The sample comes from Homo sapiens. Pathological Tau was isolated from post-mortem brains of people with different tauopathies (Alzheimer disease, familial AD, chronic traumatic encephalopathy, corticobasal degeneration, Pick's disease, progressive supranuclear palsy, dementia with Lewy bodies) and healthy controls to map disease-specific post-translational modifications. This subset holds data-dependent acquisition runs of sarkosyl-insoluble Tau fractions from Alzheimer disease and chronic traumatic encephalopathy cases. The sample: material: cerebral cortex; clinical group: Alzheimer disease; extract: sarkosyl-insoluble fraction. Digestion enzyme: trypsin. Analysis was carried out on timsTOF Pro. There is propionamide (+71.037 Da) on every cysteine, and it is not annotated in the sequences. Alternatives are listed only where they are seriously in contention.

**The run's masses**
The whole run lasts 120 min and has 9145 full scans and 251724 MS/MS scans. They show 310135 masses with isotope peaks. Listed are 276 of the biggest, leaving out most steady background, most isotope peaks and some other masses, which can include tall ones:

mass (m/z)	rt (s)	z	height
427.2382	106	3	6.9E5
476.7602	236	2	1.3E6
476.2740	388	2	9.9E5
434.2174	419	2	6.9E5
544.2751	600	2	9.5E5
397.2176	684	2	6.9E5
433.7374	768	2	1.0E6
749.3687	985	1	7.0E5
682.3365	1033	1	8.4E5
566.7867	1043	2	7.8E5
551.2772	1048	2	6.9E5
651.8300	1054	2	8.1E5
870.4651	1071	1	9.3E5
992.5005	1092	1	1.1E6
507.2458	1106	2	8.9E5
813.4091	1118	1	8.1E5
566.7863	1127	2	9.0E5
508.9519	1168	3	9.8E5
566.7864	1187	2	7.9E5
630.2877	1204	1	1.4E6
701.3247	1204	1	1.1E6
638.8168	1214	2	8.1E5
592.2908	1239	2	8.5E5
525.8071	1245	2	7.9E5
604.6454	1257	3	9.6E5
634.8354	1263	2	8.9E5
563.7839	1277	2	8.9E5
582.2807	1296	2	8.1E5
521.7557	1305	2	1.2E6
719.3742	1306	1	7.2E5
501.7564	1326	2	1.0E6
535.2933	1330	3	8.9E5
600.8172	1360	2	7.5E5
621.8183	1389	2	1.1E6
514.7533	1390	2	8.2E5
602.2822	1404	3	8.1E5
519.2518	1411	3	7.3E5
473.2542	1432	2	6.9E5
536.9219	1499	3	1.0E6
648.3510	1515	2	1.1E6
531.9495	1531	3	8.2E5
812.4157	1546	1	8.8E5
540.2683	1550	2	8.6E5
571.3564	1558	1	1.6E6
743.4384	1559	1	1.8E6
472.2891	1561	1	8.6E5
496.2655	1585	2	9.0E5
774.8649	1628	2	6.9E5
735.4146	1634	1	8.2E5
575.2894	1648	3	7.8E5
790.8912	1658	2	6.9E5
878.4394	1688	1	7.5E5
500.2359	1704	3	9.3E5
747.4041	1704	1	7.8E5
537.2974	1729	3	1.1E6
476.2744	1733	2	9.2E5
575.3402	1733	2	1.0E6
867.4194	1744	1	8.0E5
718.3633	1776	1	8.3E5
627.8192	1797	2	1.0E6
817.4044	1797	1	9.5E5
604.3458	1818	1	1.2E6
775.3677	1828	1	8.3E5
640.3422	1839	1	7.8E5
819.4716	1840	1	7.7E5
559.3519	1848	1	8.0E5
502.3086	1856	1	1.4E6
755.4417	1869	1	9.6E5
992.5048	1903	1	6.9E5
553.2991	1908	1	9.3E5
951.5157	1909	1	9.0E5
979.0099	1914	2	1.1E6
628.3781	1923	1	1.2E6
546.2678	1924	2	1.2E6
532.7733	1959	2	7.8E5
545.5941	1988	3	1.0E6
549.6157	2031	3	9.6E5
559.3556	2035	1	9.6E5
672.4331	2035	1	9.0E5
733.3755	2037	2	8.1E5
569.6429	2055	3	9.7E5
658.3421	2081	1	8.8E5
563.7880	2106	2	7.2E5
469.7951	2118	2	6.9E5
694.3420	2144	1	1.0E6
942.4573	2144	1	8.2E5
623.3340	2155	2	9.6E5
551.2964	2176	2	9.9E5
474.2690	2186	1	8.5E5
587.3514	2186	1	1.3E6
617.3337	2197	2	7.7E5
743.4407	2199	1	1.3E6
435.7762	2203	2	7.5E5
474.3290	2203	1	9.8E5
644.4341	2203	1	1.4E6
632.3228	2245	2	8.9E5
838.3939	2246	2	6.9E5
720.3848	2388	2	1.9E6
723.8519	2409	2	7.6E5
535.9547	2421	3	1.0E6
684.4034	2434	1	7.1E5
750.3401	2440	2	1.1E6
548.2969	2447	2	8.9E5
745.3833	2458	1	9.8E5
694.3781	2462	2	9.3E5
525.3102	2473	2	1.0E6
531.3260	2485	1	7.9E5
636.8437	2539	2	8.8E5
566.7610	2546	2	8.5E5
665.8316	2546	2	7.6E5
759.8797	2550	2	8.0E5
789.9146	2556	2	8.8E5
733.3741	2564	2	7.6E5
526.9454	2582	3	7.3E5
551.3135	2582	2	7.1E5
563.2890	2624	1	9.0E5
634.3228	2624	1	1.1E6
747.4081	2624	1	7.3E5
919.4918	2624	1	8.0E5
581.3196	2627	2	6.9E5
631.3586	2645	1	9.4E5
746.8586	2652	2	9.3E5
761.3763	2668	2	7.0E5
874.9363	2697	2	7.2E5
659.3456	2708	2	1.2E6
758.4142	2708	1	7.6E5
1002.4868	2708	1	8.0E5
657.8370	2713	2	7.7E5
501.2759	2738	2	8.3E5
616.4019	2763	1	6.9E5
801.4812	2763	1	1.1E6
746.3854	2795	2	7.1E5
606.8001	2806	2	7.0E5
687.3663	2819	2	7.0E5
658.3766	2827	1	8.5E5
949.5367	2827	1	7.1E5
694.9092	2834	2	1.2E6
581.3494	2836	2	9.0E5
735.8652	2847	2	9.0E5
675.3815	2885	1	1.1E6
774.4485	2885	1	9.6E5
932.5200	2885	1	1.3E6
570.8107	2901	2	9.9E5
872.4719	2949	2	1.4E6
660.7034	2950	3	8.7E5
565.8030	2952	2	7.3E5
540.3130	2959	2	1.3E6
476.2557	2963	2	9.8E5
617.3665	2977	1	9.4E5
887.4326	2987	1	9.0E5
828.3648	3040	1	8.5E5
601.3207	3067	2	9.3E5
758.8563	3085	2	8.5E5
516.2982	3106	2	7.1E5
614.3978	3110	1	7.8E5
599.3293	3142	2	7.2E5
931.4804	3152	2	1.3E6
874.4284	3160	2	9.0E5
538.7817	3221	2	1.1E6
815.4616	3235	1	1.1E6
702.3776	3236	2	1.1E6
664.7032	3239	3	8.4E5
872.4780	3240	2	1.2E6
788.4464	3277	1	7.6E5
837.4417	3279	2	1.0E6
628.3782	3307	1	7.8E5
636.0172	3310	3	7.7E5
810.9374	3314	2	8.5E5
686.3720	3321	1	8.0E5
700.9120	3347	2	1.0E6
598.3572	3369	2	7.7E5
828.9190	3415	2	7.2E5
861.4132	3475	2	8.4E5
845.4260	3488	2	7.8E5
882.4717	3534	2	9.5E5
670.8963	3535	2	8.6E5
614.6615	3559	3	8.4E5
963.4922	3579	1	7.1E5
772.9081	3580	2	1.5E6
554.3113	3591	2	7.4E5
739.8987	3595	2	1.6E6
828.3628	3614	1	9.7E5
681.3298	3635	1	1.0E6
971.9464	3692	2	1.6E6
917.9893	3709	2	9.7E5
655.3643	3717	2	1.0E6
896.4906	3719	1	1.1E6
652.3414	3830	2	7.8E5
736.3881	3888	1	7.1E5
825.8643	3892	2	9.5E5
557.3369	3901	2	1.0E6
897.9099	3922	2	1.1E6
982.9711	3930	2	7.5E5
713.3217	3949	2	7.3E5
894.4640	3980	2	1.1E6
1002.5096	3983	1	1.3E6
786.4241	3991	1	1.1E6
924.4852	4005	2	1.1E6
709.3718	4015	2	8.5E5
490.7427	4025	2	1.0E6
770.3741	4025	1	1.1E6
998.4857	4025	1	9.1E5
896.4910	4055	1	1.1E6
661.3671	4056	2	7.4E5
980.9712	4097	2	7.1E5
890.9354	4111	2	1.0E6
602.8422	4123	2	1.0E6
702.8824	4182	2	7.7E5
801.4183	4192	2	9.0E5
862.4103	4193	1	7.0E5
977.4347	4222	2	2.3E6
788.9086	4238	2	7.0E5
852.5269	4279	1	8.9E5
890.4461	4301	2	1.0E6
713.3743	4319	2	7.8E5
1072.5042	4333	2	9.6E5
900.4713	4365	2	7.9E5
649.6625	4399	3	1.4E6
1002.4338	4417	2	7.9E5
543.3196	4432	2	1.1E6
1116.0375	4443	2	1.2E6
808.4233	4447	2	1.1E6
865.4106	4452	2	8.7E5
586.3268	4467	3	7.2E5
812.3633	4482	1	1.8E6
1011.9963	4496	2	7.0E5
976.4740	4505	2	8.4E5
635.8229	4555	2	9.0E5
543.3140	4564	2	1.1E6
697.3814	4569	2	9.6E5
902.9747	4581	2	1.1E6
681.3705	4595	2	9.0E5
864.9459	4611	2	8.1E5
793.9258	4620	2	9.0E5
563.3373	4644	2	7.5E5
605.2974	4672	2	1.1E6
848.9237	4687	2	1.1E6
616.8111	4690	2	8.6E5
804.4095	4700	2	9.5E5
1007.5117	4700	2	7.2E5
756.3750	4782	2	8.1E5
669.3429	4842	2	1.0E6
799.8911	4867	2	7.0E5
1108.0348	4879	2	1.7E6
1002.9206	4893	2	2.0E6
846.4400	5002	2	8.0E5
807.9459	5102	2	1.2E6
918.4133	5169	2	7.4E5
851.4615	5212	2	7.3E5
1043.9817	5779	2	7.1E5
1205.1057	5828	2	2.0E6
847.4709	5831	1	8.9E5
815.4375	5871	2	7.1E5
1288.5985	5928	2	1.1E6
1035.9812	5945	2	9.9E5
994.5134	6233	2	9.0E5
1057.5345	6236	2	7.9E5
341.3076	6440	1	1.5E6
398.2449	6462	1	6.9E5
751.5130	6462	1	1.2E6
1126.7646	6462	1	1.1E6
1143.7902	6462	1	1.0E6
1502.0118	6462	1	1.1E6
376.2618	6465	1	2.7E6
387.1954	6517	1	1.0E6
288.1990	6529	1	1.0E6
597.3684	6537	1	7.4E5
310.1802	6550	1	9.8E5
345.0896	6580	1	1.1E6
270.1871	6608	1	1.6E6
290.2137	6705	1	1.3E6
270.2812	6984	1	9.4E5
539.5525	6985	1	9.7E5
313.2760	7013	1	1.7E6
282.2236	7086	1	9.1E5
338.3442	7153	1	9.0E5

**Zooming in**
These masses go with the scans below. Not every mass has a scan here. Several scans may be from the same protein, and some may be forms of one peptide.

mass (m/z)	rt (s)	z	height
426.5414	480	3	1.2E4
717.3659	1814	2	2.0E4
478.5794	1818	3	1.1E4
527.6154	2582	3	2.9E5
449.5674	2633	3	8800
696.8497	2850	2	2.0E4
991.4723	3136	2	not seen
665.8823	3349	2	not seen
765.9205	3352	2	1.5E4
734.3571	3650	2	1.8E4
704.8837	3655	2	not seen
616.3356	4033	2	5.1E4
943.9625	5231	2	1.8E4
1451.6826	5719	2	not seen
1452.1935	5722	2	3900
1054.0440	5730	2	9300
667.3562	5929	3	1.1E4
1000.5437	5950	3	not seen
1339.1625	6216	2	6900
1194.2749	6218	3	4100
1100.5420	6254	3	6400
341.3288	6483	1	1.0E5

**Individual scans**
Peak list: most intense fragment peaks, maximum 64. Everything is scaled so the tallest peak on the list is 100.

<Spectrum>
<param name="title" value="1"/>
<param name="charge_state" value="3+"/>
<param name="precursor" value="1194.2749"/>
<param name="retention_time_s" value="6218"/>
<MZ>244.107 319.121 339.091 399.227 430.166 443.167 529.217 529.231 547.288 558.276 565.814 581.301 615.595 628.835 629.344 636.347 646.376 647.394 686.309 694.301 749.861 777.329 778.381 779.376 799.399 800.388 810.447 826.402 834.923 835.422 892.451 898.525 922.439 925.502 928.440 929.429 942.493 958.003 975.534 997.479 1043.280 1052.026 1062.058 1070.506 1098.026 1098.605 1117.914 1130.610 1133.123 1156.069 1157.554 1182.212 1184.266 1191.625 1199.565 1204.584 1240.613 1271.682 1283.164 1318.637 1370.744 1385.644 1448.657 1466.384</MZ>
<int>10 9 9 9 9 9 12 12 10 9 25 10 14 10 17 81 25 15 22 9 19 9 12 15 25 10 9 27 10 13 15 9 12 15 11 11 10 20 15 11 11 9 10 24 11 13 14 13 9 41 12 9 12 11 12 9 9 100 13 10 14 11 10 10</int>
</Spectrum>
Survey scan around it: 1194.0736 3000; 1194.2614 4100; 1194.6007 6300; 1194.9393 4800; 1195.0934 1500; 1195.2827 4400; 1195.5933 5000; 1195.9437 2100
Peak annotations:
m/z 646.38: y6
m/z 975.53: y9
m/z 1271.68: y12
m/z 636.35: y12^2
m/z 1370.74: y13
m/z 1098.61: y21^2
m/z 1191.63: y22^2
m/z 686.31: b7
m/z 799.40: b8
m/z 928.44: b9
m/z 1070.51: b11
m/z 1199.57: b12
m/z 1385.64: b13
m/z 629.34: y6-NH3
m/z 1283.16: y24-NH3^2
Top candidate: LGGDNTQLEAAEWLGLLGDEQVPQAESILDALSK (0.90)
Protein: Alpha-aminoadipic semialdehyde synthase, mitochondrial (AASS, Q9UDR5)

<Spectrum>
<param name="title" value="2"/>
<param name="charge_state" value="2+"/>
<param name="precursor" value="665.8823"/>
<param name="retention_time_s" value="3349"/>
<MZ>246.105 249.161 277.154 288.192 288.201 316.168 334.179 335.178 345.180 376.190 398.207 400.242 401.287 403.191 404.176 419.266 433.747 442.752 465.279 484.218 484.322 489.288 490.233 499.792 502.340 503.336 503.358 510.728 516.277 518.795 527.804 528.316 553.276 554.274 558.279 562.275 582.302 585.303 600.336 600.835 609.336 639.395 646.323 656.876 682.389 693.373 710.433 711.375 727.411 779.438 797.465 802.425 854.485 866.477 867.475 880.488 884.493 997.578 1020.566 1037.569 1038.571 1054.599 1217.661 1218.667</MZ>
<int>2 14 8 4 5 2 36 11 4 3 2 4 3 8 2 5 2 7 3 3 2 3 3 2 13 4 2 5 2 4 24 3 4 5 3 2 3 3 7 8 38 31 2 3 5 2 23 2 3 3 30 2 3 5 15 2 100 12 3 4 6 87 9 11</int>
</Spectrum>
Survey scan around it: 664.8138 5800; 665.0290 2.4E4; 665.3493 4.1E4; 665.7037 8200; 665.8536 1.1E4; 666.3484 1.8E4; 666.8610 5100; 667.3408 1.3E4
Peak annotations:
m/z 288.20: y2
m/z 401.29: y3
m/z 502.34: y4
m/z 639.40: y5
m/z 710.43: y6
m/z 797.47: y7
m/z 884.49: y8
m/z 442.75: y8^2
m/z 997.58: y9
m/z 1054.60: y10
m/z 527.80: y10^2
m/z 1217.66: y11
m/z 609.34: y11^2
m/z 277.15: b2
m/z 334.18: b3
m/z 484.32: y4-H2O
m/z 866.48: y8-H2O
m/z 867.48: y8-NH3
m/z 433.75: y8-H2O^2
m/z 1037.57: y10-NH3
m/z 518.80: y10-H2O^2
m/z 600.34: y11-H2O^2
m/z 316.17: b3-H2O
m/z 516.28: b5-H2O
m/z 249.16: a2
m/z 656.88: p-H2O^2
m/z 345.18: internal GISS
m/z 465.28: internal HTLL
m/z 600.84: y11-H2O^2 M+1
m/z 1218.67: y11 M+1
Top candidate: IYGISSAHTLLR (0.99)
Protein: Alpha-aminoadipic semialdehyde synthase, mitochondrial (AASS, Q9UDR5)

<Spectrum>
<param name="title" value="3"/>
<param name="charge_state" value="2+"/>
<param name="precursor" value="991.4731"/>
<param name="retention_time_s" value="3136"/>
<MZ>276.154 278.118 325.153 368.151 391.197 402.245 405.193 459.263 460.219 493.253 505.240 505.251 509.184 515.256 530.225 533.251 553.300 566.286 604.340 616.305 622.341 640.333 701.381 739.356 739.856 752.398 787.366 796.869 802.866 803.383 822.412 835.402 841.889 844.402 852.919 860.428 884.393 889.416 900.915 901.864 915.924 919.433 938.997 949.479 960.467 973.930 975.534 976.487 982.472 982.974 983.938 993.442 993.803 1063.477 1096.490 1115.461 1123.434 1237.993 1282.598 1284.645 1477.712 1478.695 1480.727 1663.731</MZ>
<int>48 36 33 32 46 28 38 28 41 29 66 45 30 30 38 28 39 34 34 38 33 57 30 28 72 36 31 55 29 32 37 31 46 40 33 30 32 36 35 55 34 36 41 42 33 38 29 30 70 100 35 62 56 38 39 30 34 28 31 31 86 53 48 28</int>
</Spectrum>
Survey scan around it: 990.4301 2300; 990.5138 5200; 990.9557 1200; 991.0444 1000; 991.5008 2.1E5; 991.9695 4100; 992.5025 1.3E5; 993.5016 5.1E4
Peak annotations:
m/z 276.15: y2
m/z 405.19: y3
m/z 533.25: y4
m/z 835.40: y6
m/z 1477.71: y12
m/z 739.36: y12^2
m/z 852.92: y14^2
m/z 278.12: b2
m/z 391.20: b3
m/z 505.24: b4
m/z 919.43: b8
m/z 787.37: y13-H2O^2
m/z 844.40: y14-NH3^2
m/z 982.47: p-H2O^2
m/z 982.97: p-NH3^2
m/z 530.23: internal PVSMD
Top candidate: YNINPVSMDICKQEEK (0.99)
Protein: Alpha-aminoadipic semialdehyde synthase, mitochondrial (AASS, Q9UDR5)

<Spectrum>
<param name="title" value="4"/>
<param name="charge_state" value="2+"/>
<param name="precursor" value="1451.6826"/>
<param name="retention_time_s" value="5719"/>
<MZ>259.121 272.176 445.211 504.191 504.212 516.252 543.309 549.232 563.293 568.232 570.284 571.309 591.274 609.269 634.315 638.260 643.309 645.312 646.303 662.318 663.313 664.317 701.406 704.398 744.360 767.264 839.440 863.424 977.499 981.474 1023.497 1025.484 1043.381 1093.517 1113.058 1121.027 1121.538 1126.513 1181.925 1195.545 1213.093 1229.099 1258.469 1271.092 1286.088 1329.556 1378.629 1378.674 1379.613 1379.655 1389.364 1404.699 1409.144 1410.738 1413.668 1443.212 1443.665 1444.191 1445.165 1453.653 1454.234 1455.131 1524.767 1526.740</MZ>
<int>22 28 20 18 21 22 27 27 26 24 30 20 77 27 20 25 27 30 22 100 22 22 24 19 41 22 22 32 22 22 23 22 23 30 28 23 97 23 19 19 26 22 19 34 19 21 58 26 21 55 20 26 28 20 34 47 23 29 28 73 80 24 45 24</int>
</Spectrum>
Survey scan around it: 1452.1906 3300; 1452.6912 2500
Peak annotations: no assignments
Top candidate: none found

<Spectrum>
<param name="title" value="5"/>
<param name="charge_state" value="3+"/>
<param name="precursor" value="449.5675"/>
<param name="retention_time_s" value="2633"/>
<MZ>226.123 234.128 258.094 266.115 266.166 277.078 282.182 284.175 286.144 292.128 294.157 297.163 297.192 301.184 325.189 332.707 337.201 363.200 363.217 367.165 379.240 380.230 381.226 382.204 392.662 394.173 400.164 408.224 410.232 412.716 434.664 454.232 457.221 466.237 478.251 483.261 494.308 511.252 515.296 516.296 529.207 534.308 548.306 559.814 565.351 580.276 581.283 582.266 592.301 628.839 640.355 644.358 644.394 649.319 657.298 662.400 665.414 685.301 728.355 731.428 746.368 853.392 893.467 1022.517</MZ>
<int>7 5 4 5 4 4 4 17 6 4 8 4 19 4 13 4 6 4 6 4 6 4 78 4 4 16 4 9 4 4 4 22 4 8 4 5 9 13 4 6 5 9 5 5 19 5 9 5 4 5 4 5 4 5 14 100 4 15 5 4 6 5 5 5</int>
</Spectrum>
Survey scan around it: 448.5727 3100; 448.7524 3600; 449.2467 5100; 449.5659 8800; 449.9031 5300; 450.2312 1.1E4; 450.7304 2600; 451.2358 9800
Peak annotations:
m/z 284.18: y2
m/z 381.23: y3
m/z 494.31: y4
m/z 565.35: y5
m/z 662.40: y6
m/z 893.47: y8
m/z 1022.52: y9
m/z 226.12: b3
m/z 325.19: b4
m/z 454.23: b5
m/z 511.25: b6
m/z 685.30: b7
m/z 853.39: b9
m/z 363.22: y3-H2O
m/z 581.28: y11-NH3^2
m/z 297.19: a4
m/z 483.26: a6
m/z 282.18: internal PAL
m/z 286.14: internal GVE
m/z 516.30: internal PALPH
Top candidate: PAGVEGCPALPHK (0.99)
Protein: Alpha-aminoadipic semialdehyde synthase, mitochondrial (AASS, Q9UDR5)

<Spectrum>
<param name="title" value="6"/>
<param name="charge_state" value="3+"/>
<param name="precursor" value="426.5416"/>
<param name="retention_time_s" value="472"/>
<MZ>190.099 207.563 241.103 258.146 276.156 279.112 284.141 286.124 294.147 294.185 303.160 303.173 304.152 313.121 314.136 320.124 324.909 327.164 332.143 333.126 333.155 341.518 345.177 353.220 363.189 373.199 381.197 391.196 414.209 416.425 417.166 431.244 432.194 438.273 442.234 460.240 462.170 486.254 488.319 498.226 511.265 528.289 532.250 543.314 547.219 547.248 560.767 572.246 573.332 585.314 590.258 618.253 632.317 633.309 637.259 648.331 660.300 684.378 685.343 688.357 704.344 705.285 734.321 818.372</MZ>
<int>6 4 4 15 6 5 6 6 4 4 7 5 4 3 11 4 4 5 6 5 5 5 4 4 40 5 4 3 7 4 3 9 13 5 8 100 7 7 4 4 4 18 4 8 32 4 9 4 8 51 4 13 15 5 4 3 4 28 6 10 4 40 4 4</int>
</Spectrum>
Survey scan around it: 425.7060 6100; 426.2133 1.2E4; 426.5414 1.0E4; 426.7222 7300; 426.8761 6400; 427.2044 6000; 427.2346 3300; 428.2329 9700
Peak annotations:
m/z 276.16: y2
m/z 363.19: y3
m/z 460.24: y4
m/z 573.33: y5
m/z 688.36: y6
m/z 333.13: b3
m/z 590.26: b5
m/z 705.29: b6
m/z 818.37: b7
m/z 258.15: y2-H2O
m/z 345.18: y3-H2O
m/z 442.23: y4-H2O
m/z 572.25: b5-H2O
m/z 314.14: internal PSE
m/z 432.19: internal CKE
m/z 486.25: internal KEDI
m/z 547.22: internal CKED
Top candidate: SACKEDIPSEK (0.99)
Protein: Astrocytic phosphoprotein PEA-15 (PEA15, Q15121)

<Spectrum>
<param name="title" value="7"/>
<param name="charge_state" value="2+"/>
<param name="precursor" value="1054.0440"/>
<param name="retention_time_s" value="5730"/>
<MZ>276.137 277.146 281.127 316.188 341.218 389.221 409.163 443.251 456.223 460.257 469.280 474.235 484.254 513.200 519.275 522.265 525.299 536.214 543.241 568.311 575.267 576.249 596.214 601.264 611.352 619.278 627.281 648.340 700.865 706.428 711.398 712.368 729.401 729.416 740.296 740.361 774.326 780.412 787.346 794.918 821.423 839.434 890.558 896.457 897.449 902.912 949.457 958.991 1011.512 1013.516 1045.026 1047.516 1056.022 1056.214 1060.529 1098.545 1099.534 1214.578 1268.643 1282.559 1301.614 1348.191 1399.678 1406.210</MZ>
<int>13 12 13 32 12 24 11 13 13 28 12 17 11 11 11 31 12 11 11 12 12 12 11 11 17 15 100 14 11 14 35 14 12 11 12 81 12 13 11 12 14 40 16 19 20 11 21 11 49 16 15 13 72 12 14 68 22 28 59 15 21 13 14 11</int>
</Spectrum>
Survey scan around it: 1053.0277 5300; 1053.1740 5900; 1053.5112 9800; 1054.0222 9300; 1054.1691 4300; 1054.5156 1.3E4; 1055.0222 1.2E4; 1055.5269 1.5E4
Peak annotations:
m/z 611.35: y5
m/z 1011.51: y9
m/z 1098.55: y10
m/z 1268.64: y12
m/z 627.28: b5
m/z 740.36: b6
m/z 839.43: b7
m/z 896.46: b8
m/z 821.42: b7-H2O
m/z 712.37: a6
Top candidate: (-17.03)-QLLCDLVGISPSSEHDVLK (0.90)
Protein: Alpha-aminoadipic semialdehyde synthase, mitochondrial (AASS, Q9UDR5)

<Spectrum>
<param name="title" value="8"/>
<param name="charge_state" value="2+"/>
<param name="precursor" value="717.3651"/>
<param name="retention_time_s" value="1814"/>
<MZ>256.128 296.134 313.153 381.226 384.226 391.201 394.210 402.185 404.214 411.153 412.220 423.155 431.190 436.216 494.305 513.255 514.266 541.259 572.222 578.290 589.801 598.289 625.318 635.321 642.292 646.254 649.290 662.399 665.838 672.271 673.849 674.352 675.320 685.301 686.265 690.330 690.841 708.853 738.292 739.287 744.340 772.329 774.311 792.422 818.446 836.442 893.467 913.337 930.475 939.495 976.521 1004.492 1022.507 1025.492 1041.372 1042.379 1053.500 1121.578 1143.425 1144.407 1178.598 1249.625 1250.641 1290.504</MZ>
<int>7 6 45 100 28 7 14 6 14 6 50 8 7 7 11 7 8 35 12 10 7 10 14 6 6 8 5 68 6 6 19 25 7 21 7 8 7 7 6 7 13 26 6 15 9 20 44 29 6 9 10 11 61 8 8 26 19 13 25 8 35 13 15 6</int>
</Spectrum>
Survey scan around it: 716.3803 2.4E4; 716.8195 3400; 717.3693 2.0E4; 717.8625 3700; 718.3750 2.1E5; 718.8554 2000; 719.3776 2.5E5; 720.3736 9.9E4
Against scan 5, this peptide measures about 87.03 Da heavier. The peaks in common include that scan's y3, y4, y6, y8 and y9. Shifted by that mass: that scan's b3 to 313.15 (b4 here), b4 to 412.22 (b5 here), b5 to 541.26 (b6 here), b6 to 598.29 (b7 here), b7 to 772.33 (b8 here).
Peak annotations:
m/z 381.23: y3
m/z 494.31: y4
m/z 662.40: y6
m/z 836.44: y7
m/z 893.47: y8
m/z 1022.51: y9
m/z 1121.58: y10
m/z 1178.60: y11
m/z 589.80: y11^2
m/z 1249.63: y12
m/z 625.32: y12^2
m/z 673.85: y13^2
m/z 256.13: b3
m/z 313.15: b4
m/z 412.22: b5
m/z 541.26: b6
m/z 598.29: b7
m/z 772.33: b8
m/z 1053.50: b11
m/z 1004.49: y9-H2O
m/z 394.21: b5-H2O
m/z 384.23: a5
m/z 708.85: p-NH3^2
m/z 674.35: y13^2 M+1
Top candidate: SPAGVEGCPALPHK (0.99)
Protein: Alpha-aminoadipic semialdehyde synthase, mitochondrial (AASS, Q9UDR5)

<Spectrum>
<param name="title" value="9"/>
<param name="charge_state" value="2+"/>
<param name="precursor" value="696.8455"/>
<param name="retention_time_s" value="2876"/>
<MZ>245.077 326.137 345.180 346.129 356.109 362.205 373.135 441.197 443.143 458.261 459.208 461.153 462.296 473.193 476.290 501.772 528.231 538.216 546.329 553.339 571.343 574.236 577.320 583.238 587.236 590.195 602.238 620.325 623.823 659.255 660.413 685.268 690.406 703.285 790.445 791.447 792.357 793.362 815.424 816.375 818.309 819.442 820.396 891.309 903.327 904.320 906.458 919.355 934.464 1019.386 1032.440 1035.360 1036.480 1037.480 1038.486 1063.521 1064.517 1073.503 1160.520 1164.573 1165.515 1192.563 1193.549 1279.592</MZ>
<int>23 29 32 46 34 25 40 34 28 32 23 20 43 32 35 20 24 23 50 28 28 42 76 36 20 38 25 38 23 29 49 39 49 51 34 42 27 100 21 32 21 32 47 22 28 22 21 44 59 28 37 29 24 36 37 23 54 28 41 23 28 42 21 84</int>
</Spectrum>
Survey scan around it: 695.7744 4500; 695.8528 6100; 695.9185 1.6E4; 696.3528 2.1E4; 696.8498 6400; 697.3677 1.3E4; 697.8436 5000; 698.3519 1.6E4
Peak annotations:
m/z 462.30: y4
m/z 577.32: y5
m/z 690.41: y6
m/z 819.44: y7
m/z 934.46: y8
m/z 1063.52: y9
m/z 1192.56: y10
m/z 1279.59: y11
m/z 459.21: b4
m/z 574.24: b5
m/z 703.29: b6
m/z 816.38: b7
m/z 1032.44: b9
m/z 1160.52: b10
m/z 441.20: b4-H2O
m/z 685.27: b6-H2O
m/z 345.18: internal DTK
m/z 458.26: internal LDTK
m/z 461.15: internal SEED
Top candidate: ISEEDELDTKLT (0.99)
Protein: Astrocytic phosphoprotein PEA-15 (PEA15, Q15121)

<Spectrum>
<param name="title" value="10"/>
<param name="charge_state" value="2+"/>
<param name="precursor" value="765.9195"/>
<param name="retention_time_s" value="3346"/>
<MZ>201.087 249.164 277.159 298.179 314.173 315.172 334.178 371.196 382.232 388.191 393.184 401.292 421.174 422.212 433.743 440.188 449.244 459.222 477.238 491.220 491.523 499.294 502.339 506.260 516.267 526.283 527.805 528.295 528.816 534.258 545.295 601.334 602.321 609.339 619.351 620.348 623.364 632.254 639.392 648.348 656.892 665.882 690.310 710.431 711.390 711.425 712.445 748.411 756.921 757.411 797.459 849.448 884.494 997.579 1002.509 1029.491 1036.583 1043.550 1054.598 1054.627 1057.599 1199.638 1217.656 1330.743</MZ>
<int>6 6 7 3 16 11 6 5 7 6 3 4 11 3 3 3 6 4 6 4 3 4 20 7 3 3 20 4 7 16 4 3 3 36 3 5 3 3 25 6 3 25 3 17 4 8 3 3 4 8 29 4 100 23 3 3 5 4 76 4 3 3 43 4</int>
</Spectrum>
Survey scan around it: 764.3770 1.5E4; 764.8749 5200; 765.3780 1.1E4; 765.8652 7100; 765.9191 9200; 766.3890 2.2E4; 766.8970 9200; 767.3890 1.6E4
Relative to scan 2, the neutral mass is about 200.07 Da heavier. The peaks in common include scan 2's y6, y7, y8, y9, y10, y10^2, y11 and y11^2. Moved by the same mass: that scan's b2 to 477.24 (b4 here), b3 to 534.26 (b5 here).
Peak annotations:
m/z 401.29: y3
m/z 502.34: y4
m/z 639.39: y5
m/z 710.43: y6
m/z 797.46: y7
m/z 884.49: y8
m/z 997.58: y9
m/z 499.29: y9^2
m/z 1054.60: y10
m/z 527.81: y10^2
m/z 1217.66: y11
m/z 609.34: y11^2
m/z 1330.74: y12
m/z 665.88: y12^2
m/z 201.09: b2
m/z 314.17: b3
m/z 477.24: b4
m/z 534.26: b5
m/z 1029.49: b10
m/z 433.74: y8-H2O^2
m/z 1036.58: y10-H2O
m/z 1199.64: y11-H2O
m/z 459.22: b4-H2O
m/z 506.26: a5
m/z 756.92: p-H2O^2
m/z 757.41: p-NH3^2
m/z 334.18: internal IYG
Top candidate: AEIYGISSAHTLLR (0.99)
Protein: Alpha-aminoadipic semialdehyde synthase, mitochondrial (AASS, Q9UDR5)

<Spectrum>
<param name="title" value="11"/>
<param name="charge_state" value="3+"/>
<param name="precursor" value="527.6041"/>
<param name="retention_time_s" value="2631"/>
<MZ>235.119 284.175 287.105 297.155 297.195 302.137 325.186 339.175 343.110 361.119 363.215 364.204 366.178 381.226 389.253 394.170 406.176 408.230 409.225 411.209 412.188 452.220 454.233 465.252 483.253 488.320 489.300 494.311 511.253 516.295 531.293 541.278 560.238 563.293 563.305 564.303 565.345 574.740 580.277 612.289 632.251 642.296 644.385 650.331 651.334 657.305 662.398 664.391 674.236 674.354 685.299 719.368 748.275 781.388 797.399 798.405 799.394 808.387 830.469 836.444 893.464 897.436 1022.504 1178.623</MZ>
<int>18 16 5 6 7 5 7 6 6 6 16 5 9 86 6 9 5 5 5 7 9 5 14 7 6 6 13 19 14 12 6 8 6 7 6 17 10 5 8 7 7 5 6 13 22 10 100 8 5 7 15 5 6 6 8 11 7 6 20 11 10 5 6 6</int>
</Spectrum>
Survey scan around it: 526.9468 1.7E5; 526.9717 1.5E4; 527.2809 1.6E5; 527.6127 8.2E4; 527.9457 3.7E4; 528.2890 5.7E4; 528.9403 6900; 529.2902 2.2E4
Against scan 8, this peptide measures about 147.07 Da heavier. The peaks in common include that scan's y3, y4, y6, y7, y8 and y9.
Peak annotations:
m/z 284.18: y2
m/z 381.23: y3
m/z 494.31: y4
m/z 565.35: y5
m/z 662.40: y6
m/z 836.44: y7
m/z 893.46: y8
m/z 1022.50: y9
m/z 363.22: y3-H2O
m/z 364.20: y3-NH3
m/z 541.28: b6-H2O
m/z 325.19: internal PAGV
m/z 361.12: internal EGC
m/z 454.23: internal PAGVE
m/z 511.25: internal PAGVEG
m/z 516.30: internal PALPH
Top candidate: FSPAGVEGCPALPHK (0.99)
Protein: Alpha-aminoadipic semialdehyde synthase, mitochondrial (AASS, Q9UDR5)

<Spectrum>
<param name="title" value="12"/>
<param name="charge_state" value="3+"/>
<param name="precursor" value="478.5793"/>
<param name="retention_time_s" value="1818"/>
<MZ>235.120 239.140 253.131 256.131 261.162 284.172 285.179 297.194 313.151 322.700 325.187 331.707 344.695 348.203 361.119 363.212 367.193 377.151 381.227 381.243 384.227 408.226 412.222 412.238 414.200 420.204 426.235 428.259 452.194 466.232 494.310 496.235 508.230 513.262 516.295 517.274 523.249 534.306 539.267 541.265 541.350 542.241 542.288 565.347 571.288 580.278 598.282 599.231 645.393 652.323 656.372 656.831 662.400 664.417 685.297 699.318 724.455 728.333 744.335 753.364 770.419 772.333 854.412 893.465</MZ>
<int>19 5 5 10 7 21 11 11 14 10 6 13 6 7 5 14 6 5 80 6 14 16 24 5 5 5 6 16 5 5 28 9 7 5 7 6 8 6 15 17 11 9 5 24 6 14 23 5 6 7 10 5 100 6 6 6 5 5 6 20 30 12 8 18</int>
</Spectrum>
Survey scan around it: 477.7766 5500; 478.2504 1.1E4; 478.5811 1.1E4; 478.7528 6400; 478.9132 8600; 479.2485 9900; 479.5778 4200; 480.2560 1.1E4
Same neutral mass as scan 8, at another charge and at about the same time. Recurring here: scan 8's b5, b6, b7, b8, y3, y4, y6 and y8.
Peak annotations:
m/z 284.17: y2
m/z 381.23: y3
m/z 494.31: y4
m/z 565.35: y5
m/z 662.40: y6
m/z 331.71: y6^2
m/z 893.47: y8
m/z 256.13: b3
m/z 313.15: b4
m/z 412.22: b5
m/z 541.27: b6
m/z 598.28: b7
m/z 772.33: b8
m/z 523.25: b6-H2O
m/z 580.28: b7-H2O
m/z 384.23: a5
m/z 744.34: a8
m/z 235.12: internal PH
m/z 325.19: internal PAGV
m/z 348.20: internal LPH
m/z 361.12: internal EGC
m/z 516.30: internal PALPH
Top candidate: SPAGVEGCPALPHK (0.95)
Protein: Alpha-aminoadipic semialdehyde synthase, mitochondrial (AASS, Q9UDR5)

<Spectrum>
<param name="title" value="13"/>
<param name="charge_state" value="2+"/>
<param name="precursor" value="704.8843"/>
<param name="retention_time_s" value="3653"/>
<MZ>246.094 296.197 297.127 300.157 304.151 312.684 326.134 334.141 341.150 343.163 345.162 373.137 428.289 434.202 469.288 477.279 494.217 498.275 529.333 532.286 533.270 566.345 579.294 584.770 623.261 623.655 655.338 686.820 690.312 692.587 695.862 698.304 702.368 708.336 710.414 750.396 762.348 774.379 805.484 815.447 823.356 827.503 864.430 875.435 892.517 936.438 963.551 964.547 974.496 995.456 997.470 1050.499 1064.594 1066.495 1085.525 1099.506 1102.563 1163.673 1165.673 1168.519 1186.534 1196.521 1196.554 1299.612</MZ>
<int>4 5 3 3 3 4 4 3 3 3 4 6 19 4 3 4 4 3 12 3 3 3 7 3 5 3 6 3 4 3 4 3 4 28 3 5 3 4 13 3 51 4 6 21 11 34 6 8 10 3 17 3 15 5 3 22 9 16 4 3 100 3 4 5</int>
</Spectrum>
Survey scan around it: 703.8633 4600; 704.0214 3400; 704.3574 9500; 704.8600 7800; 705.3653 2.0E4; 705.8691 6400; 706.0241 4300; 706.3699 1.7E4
Peak annotations:
m/z 428.29: y4
m/z 529.33: y5
m/z 805.48: y7
m/z 892.52: y8
m/z 963.55: y9
m/z 1064.59: y10
m/z 1163.67: y11
m/z 246.09: b2
m/z 345.16: b3
Top candidate: NMVTASYITPALK (0.99)
Protein: Alpha-aminoadipic semialdehyde synthase, mitochondrial (AASS, Q9UDR5)

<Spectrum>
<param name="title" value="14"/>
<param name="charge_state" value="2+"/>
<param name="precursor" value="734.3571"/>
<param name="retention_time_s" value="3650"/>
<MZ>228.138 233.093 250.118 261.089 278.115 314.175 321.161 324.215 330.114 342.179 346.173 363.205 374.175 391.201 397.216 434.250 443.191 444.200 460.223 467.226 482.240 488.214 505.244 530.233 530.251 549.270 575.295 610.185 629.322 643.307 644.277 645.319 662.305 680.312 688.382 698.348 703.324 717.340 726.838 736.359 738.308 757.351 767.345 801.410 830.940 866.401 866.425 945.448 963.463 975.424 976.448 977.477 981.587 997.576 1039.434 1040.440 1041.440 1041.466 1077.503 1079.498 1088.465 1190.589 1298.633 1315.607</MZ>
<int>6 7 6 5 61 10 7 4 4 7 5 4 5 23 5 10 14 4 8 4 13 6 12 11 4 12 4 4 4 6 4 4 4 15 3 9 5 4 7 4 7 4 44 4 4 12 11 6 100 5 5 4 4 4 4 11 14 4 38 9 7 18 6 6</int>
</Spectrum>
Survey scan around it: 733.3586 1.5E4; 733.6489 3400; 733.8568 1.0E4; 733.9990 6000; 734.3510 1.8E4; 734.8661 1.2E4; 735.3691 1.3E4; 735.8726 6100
Against scan 3, this peptide measures about 514.23 Da lighter. Shared peaks include that scan's b2, b3 and b4. Shifted by that mass, divided by the ion's charge: scan 3's y6 to 321.16 (y2 here), y12 to 963.46 (y8 here), y12^2 to 482.24 (y8^2 here).
Peak annotations:
m/z 321.16: y2
m/z 434.25: y3
m/z 549.27: y4
m/z 680.31: y5
m/z 767.35: y6
m/z 866.40: y7
m/z 963.46: y8
m/z 482.24: y8^2
m/z 1077.50: y9
m/z 1190.59: y10
m/z 278.12: b2
m/z 391.20: b3
m/z 505.24: b4
m/z 662.31: y5-H2O
m/z 945.45: y8-H2O
m/z 530.25: y9-H2O^2
m/z 261.09: b2-NH3
m/z 374.18: b3-NH3
m/z 488.21: b4-NH3
m/z 250.12: a2
m/z 363.21: a3
m/z 342.18: internal NIN
m/z 530.23: internal PVSMD
Top candidate: YNINPVSMDICK (0.99)
Protein: Alpha-aminoadipic semialdehyde synthase, mitochondrial (AASS, Q9UDR5)

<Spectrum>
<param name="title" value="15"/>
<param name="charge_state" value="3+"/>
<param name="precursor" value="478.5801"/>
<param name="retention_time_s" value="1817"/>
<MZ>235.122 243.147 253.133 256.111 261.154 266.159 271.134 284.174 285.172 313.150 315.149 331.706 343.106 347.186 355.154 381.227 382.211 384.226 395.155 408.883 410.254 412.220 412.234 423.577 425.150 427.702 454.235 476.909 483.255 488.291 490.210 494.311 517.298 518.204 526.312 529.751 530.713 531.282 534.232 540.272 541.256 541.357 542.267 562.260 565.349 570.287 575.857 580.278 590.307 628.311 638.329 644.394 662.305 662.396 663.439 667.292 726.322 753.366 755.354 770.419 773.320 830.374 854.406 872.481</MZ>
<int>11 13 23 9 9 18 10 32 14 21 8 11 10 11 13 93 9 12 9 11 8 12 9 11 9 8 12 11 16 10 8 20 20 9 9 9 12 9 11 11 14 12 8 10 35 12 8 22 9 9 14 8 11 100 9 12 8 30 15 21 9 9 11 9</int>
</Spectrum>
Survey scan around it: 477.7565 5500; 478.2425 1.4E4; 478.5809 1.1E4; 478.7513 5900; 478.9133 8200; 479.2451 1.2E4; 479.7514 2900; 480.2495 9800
Same precursor as scan 12 and at about the same time. Recurring here: scan 12's b5, b6, y2, y3, y4, y5, y6 and y6^2.
Peak annotations:
m/z 284.17: y2
m/z 381.23: y3
m/z 494.31: y4
m/z 565.35: y5
m/z 662.40: y6
m/z 331.71: y6^2
m/z 313.15: b4
m/z 412.22: b5
m/z 541.26: b6
m/z 580.28: b7-H2O
m/z 384.23: a5
m/z 454.24: internal PAGVE
Top candidate: SPAGVEGCPALPHK (0.99)
Protein: Alpha-aminoadipic semialdehyde synthase, mitochondrial (AASS, Q9UDR5)

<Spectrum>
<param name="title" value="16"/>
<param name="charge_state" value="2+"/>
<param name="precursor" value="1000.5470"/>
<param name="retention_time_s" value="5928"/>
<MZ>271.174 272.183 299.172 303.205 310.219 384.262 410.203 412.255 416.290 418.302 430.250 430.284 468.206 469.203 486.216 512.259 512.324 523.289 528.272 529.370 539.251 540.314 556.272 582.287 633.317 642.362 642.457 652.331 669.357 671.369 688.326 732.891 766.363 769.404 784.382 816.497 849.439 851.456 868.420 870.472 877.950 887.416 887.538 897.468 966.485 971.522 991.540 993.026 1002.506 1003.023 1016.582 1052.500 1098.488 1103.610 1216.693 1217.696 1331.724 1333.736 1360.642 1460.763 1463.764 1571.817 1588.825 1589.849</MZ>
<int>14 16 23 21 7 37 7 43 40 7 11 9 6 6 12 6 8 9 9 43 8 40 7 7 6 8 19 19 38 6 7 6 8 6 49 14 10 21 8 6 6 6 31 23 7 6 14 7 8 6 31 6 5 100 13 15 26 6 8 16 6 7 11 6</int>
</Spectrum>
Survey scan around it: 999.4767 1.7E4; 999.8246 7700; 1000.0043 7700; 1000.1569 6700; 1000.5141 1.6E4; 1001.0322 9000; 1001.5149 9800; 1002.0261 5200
Peak annotations:
m/z 303.21: y3
m/z 416.29: y4
m/z 529.37: y5
m/z 642.46: y6
m/z 816.50: y7
m/z 887.54: y8
m/z 1016.58: y9
m/z 1103.61: y10
m/z 1216.69: y11
m/z 1331.72: y12
m/z 1460.76: y13
m/z 1588.83: y14
m/z 851.46: y15^2
m/z 299.17: b4
m/z 412.26: b5
m/z 540.31: b6
m/z 669.36: b7
m/z 784.38: b8
m/z 897.47: b9
m/z 1571.82: y14-NH3
m/z 523.29: b6-NH3
m/z 652.33: b7-NH3
m/z 766.36: b8-H2O
m/z 966.49: b10-H2O
m/z 271.17: a4
m/z 384.26: a5
m/z 991.54: p-H2O^2
m/z 486.22: internal LQED
m/z 1217.70: y11 M+1
Top candidate: AGGILQEDISEACLILGVK (0.99)
Protein: Alpha-aminoadipic semialdehyde synthase, mitochondrial (AASS, Q9UDR5)

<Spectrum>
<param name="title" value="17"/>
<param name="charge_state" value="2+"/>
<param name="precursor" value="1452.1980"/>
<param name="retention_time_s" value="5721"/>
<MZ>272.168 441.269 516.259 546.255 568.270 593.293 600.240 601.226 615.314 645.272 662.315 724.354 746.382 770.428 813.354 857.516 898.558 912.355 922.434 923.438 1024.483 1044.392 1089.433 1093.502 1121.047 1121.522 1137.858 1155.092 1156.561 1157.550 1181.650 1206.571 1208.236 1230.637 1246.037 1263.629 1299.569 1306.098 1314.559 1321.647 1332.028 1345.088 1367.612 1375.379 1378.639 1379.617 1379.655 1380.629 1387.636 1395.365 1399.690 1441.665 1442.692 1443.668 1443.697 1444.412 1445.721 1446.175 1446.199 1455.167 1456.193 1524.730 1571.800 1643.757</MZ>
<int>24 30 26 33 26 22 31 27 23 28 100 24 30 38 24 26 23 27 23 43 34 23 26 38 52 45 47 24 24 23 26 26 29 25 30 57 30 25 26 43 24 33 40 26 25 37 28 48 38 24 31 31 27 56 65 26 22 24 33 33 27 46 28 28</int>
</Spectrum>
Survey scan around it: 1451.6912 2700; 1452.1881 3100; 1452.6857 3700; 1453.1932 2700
Peak annotations:
m/z 272.17: y2
m/z 615.31: y5
m/z 1093.50: y8
m/z 1206.57: y9
m/z 1263.63: y10
m/z 1378.64: y11
m/z 1121.05: y18^2
m/z 1156.56: y19^2
m/z 662.32: b6
m/z 922.43: b8
m/z 1524.73: b13
m/z 1442.69: p-H2O^2
m/z 923.44: b8 M+1
m/z 1379.66: y11 M+1
Top candidate: FNTDIAPYTTCLIN(+0.98)GIYWEQNTPR at M+1 (0.60)
Protein: Alpha-aminoadipic semialdehyde synthase, mitochondrial (AASS, Q9UDR5), if the peptide is right

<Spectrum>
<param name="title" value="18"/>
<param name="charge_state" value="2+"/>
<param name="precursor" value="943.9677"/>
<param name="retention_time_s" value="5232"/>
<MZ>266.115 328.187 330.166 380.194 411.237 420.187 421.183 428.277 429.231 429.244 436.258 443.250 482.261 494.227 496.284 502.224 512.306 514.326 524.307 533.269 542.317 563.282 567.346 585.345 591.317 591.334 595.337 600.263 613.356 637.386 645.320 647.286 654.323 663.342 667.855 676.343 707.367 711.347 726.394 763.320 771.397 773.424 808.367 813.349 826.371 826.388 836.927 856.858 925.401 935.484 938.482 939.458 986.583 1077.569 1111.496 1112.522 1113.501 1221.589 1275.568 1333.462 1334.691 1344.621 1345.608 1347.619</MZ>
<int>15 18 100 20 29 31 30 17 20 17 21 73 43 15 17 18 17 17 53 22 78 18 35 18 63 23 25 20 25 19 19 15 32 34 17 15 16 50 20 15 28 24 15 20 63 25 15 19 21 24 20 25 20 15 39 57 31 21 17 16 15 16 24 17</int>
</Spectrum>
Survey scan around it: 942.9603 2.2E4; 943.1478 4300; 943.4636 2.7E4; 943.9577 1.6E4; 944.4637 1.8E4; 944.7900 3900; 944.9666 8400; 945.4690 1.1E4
Peak annotations:
m/z 654.32: y6
m/z 711.35: y7
m/z 826.37: y8
m/z 939.46: y9
m/z 1111.50: y11
m/z 1345.61: y13
m/z 330.17: b3
m/z 443.25: b4
m/z 542.32: b5
m/z 613.36: b6
m/z 808.37: y8-H2O
m/z 524.31: b5-H2O
m/z 595.34: b6-H2O
m/z 514.33: a5
m/z 328.19: internal DLV
Top candidate: TIDLVAYGDIN(+0.98)GFSAMAK (0.99)
Protein: Alpha-aminoadipic semialdehyde synthase, mitochondrial (AASS, Q9UDR5)

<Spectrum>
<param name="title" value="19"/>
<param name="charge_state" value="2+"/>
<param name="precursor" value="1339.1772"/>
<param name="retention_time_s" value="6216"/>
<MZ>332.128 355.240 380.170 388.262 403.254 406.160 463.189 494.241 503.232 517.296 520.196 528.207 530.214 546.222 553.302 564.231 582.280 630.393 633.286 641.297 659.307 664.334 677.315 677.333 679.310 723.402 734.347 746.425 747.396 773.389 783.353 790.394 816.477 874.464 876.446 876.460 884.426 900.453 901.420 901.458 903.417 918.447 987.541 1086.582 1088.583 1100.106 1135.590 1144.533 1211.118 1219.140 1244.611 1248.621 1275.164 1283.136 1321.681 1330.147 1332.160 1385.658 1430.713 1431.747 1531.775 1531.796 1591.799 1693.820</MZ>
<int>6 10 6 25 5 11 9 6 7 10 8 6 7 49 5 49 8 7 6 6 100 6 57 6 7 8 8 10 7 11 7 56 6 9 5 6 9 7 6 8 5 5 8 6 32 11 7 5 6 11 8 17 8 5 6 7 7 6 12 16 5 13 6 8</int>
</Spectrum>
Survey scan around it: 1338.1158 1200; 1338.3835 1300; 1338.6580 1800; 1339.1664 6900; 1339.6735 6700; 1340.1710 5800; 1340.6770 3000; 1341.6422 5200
Peak annotations: no assignments
Top candidate: not identified

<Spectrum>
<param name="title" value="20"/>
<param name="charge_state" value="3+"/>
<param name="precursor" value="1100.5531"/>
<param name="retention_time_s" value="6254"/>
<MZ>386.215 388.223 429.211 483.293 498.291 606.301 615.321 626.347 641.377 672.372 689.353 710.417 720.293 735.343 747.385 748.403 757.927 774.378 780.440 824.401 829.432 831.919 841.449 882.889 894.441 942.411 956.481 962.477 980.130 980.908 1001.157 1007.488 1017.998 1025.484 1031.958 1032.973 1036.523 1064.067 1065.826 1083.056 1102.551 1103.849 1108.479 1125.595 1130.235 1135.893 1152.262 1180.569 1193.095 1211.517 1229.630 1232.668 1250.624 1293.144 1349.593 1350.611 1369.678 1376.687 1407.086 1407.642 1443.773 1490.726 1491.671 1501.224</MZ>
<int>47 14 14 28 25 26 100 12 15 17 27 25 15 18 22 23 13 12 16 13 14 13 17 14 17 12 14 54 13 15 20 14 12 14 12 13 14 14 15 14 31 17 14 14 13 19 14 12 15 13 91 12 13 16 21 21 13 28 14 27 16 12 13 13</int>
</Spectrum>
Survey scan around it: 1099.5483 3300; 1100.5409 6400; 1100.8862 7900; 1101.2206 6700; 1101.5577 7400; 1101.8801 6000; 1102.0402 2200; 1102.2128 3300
Peak annotations:
m/z 386.22: y3
m/z 606.30: y5
m/z 735.34: y6
m/z 962.48: y8
m/z 1229.63: y11
m/z 615.32: y11^2
m/z 1376.69: y12
m/z 483.29: b5
m/z 710.42: b8
m/z 1443.77: b15
m/z 780.44: b9-NH3
Top candidate: VVNVAGGISFLDAVTSMDFFPGLNLEGYPNR (0.90)
Protein: Alpha-aminoadipic semialdehyde synthase, mitochondrial (AASS, Q9UDR5)

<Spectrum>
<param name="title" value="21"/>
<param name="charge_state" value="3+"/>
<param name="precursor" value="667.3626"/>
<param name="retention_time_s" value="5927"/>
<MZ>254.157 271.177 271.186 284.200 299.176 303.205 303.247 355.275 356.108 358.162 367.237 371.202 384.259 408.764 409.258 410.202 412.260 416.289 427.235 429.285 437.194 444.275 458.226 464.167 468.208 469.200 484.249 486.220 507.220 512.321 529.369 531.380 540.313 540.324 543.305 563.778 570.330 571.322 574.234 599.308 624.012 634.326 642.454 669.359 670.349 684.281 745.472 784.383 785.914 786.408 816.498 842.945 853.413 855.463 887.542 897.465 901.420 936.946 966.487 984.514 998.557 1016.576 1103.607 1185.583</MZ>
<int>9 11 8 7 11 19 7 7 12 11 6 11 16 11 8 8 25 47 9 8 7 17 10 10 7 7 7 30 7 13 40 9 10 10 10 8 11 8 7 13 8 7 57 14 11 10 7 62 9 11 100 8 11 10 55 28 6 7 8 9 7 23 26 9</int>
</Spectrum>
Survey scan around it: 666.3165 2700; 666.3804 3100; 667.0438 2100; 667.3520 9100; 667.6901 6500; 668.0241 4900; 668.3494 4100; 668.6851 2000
Same neutral mass as scan 16, at another charge and at about the same time. The peaks in common include that scan's y3, y4, y5, y6, y7, y8, y9 and y10.
Peak annotations:
m/z 303.21: y3
m/z 416.29: y4
m/z 529.37: y5
m/z 642.45: y6
m/z 816.50: y7
m/z 887.54: y8
m/z 444.28: y8^2
m/z 1016.58: y9
m/z 1103.61: y10
m/z 299.18: b4
m/z 412.26: b5
m/z 540.31: b6
m/z 669.36: b7
m/z 784.38: b8
m/z 897.47: b9
m/z 984.51: b10
m/z 998.56: y9-H2O
m/z 543.31: y10-H2O^2
m/z 785.91: y14-H2O^2
m/z 786.41: y14-NH3^2
m/z 842.95: y15-NH3^2
m/z 966.49: b10-H2O
m/z 271.18: a4
m/z 384.26: a5
m/z 512.32: a6
m/z 284.20: internal GIL
m/z 358.16: internal EDI
m/z 486.22: internal LQED
Top candidate: AGGILQEDISEACLILGVK (0.99)
Protein: Alpha-aminoadipic semialdehyde synthase, mitochondrial (AASS, Q9UDR5)

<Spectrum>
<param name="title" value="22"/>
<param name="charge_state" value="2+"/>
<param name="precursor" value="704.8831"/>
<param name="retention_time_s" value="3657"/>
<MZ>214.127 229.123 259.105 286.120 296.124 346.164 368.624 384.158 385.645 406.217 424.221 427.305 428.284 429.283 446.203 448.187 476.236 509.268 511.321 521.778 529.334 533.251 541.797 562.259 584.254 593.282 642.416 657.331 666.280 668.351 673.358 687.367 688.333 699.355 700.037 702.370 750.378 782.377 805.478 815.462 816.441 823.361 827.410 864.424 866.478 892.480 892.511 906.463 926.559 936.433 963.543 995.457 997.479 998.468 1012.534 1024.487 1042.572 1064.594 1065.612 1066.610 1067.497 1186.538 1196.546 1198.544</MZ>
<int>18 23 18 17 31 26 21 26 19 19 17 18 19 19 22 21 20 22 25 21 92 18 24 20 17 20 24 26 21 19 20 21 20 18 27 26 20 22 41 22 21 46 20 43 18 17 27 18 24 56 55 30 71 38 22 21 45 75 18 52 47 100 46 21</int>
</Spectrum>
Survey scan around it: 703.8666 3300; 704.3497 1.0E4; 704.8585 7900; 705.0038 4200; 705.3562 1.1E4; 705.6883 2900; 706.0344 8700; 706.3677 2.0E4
Same precursor as scan 13 and at about the same time. Shared peaks include that scan's y4, y5, y7, y8, y9 and y10.
Peak annotations:
m/z 428.28: y4
m/z 529.33: y5
m/z 642.42: y6
m/z 805.48: y7
m/z 892.51: y8
m/z 963.54: y9
m/z 1064.59: y10
m/z 446.20: b4
m/z 511.32: y5-H2O
Top candidate: NMVTASYITPALK (0.99)
Protein: Alpha-aminoadipic semialdehyde synthase, mitochondrial (AASS, Q9UDR5)

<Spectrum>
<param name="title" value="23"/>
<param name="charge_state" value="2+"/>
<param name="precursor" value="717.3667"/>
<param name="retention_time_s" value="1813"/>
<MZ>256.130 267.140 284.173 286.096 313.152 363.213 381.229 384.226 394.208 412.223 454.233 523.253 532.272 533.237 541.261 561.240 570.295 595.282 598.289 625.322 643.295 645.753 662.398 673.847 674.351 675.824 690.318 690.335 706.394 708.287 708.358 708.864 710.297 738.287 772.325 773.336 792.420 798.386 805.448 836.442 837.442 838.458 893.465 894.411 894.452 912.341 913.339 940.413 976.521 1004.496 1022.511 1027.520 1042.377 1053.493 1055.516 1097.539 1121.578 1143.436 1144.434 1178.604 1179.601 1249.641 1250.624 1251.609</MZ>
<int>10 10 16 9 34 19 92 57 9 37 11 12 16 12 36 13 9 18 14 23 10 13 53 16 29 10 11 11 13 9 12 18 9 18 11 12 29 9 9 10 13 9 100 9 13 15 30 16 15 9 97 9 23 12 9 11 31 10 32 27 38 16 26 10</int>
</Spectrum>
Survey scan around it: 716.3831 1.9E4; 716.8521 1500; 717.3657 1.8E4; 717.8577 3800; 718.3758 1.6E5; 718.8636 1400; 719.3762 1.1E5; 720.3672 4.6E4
The same neutral mass as scan 15, in a different charge state and at about the same time. Shared peaks include that scan's b4, b5, b6, y2, y3 and y6.
Peak annotations:
m/z 284.17: y2
m/z 381.23: y3
m/z 662.40: y6
m/z 836.44: y7
m/z 893.47: y8
m/z 1022.51: y9
m/z 1121.58: y10
m/z 1178.60: y11
m/z 1249.64: y12
m/z 625.32: y12^2
m/z 673.85: y13^2
m/z 256.13: b3
m/z 313.15: b4
m/z 412.22: b5
m/z 541.26: b6
m/z 598.29: b7
m/z 772.33: b8
m/z 940.41: b10
m/z 1053.49: b11
m/z 363.21: y3-H2O
m/z 1004.50: y9-H2O
m/z 394.21: b5-H2O
m/z 523.25: b6-H2O
m/z 384.23: a5
m/z 708.36: p-H2O^2
m/z 708.86: p-NH3^2
m/z 454.23: internal PAGVE
m/z 1179.60: y11 M+1
Top candidate: SPAGVEGCPALPHK (0.99)
Protein: Alpha-aminoadipic semialdehyde synthase, mitochondrial (AASS, Q9UDR5)

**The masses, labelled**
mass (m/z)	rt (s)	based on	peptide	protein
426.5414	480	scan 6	SACKEDIPSEK	PEA15
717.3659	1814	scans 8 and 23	SPAGVEGCPALPHK	AASS
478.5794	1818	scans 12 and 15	SPAGVEGCPALPHK	AASS
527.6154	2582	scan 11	FSPAGVEGCPALPHK	AASS
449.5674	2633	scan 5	PAGVEGCPALPHK	AASS
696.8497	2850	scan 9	ISEEDELDTKLT	PEA15
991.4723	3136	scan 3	YNINPVSMDICKQEEK	AASS
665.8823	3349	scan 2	IYGISSAHTLLR	AASS
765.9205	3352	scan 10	AEIYGISSAHTLLR	AASS
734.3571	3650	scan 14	YNINPVSMDICK	AASS
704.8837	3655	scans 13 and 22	NMVTASYITPALK	AASS
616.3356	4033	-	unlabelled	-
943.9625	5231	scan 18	TIDLVAYGDIN(+0.98)GFSAMAK	AASS
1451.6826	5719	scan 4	unlabelled	-
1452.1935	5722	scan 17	FNTDIAPYTTCLIN(+0.98)GIYWEQNTPR at M+1 (uncertain)	AASS, if the peptide is right
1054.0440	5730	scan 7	(-17.03)-QLLCDLVGISPSSEHDVLK	AASS
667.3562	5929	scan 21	AGGILQEDISEACLILGVK	AASS
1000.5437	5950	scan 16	AGGILQEDISEACLILGVK	AASS
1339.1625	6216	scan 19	unlabelled	-
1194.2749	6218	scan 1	LGGDNTQLEAAEWLGLLGDEQVPQAESILDALSK	AASS
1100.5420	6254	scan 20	VVNVAGGISFLDAVTSMDFFPGLNLEGYPNR	AASS
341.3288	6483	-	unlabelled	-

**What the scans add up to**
- Scans 1, 2, 3, 5, 7, 8, 10, 11, 12, 13, 14, 15, 16, 18, 20, 21, 22 and 23: 13 peptides of Alpha-aminoadipic semialdehyde synthase, mitochondrial (AASS, Q9UDR5). These scans cover residues 75-93, 334-348, 524-539, 572-584, 673-703, 709-722, 762-780, 787-820 and 855-872 of its 926 residues. Scan 17 may belong here too.
- Scans 6 and 9: 2 peptides of Astrocytic phosphoprotein PEA-15 (PEA15, Q15121). These scans cover residues 25-35 and 89-100 of its 130 residues.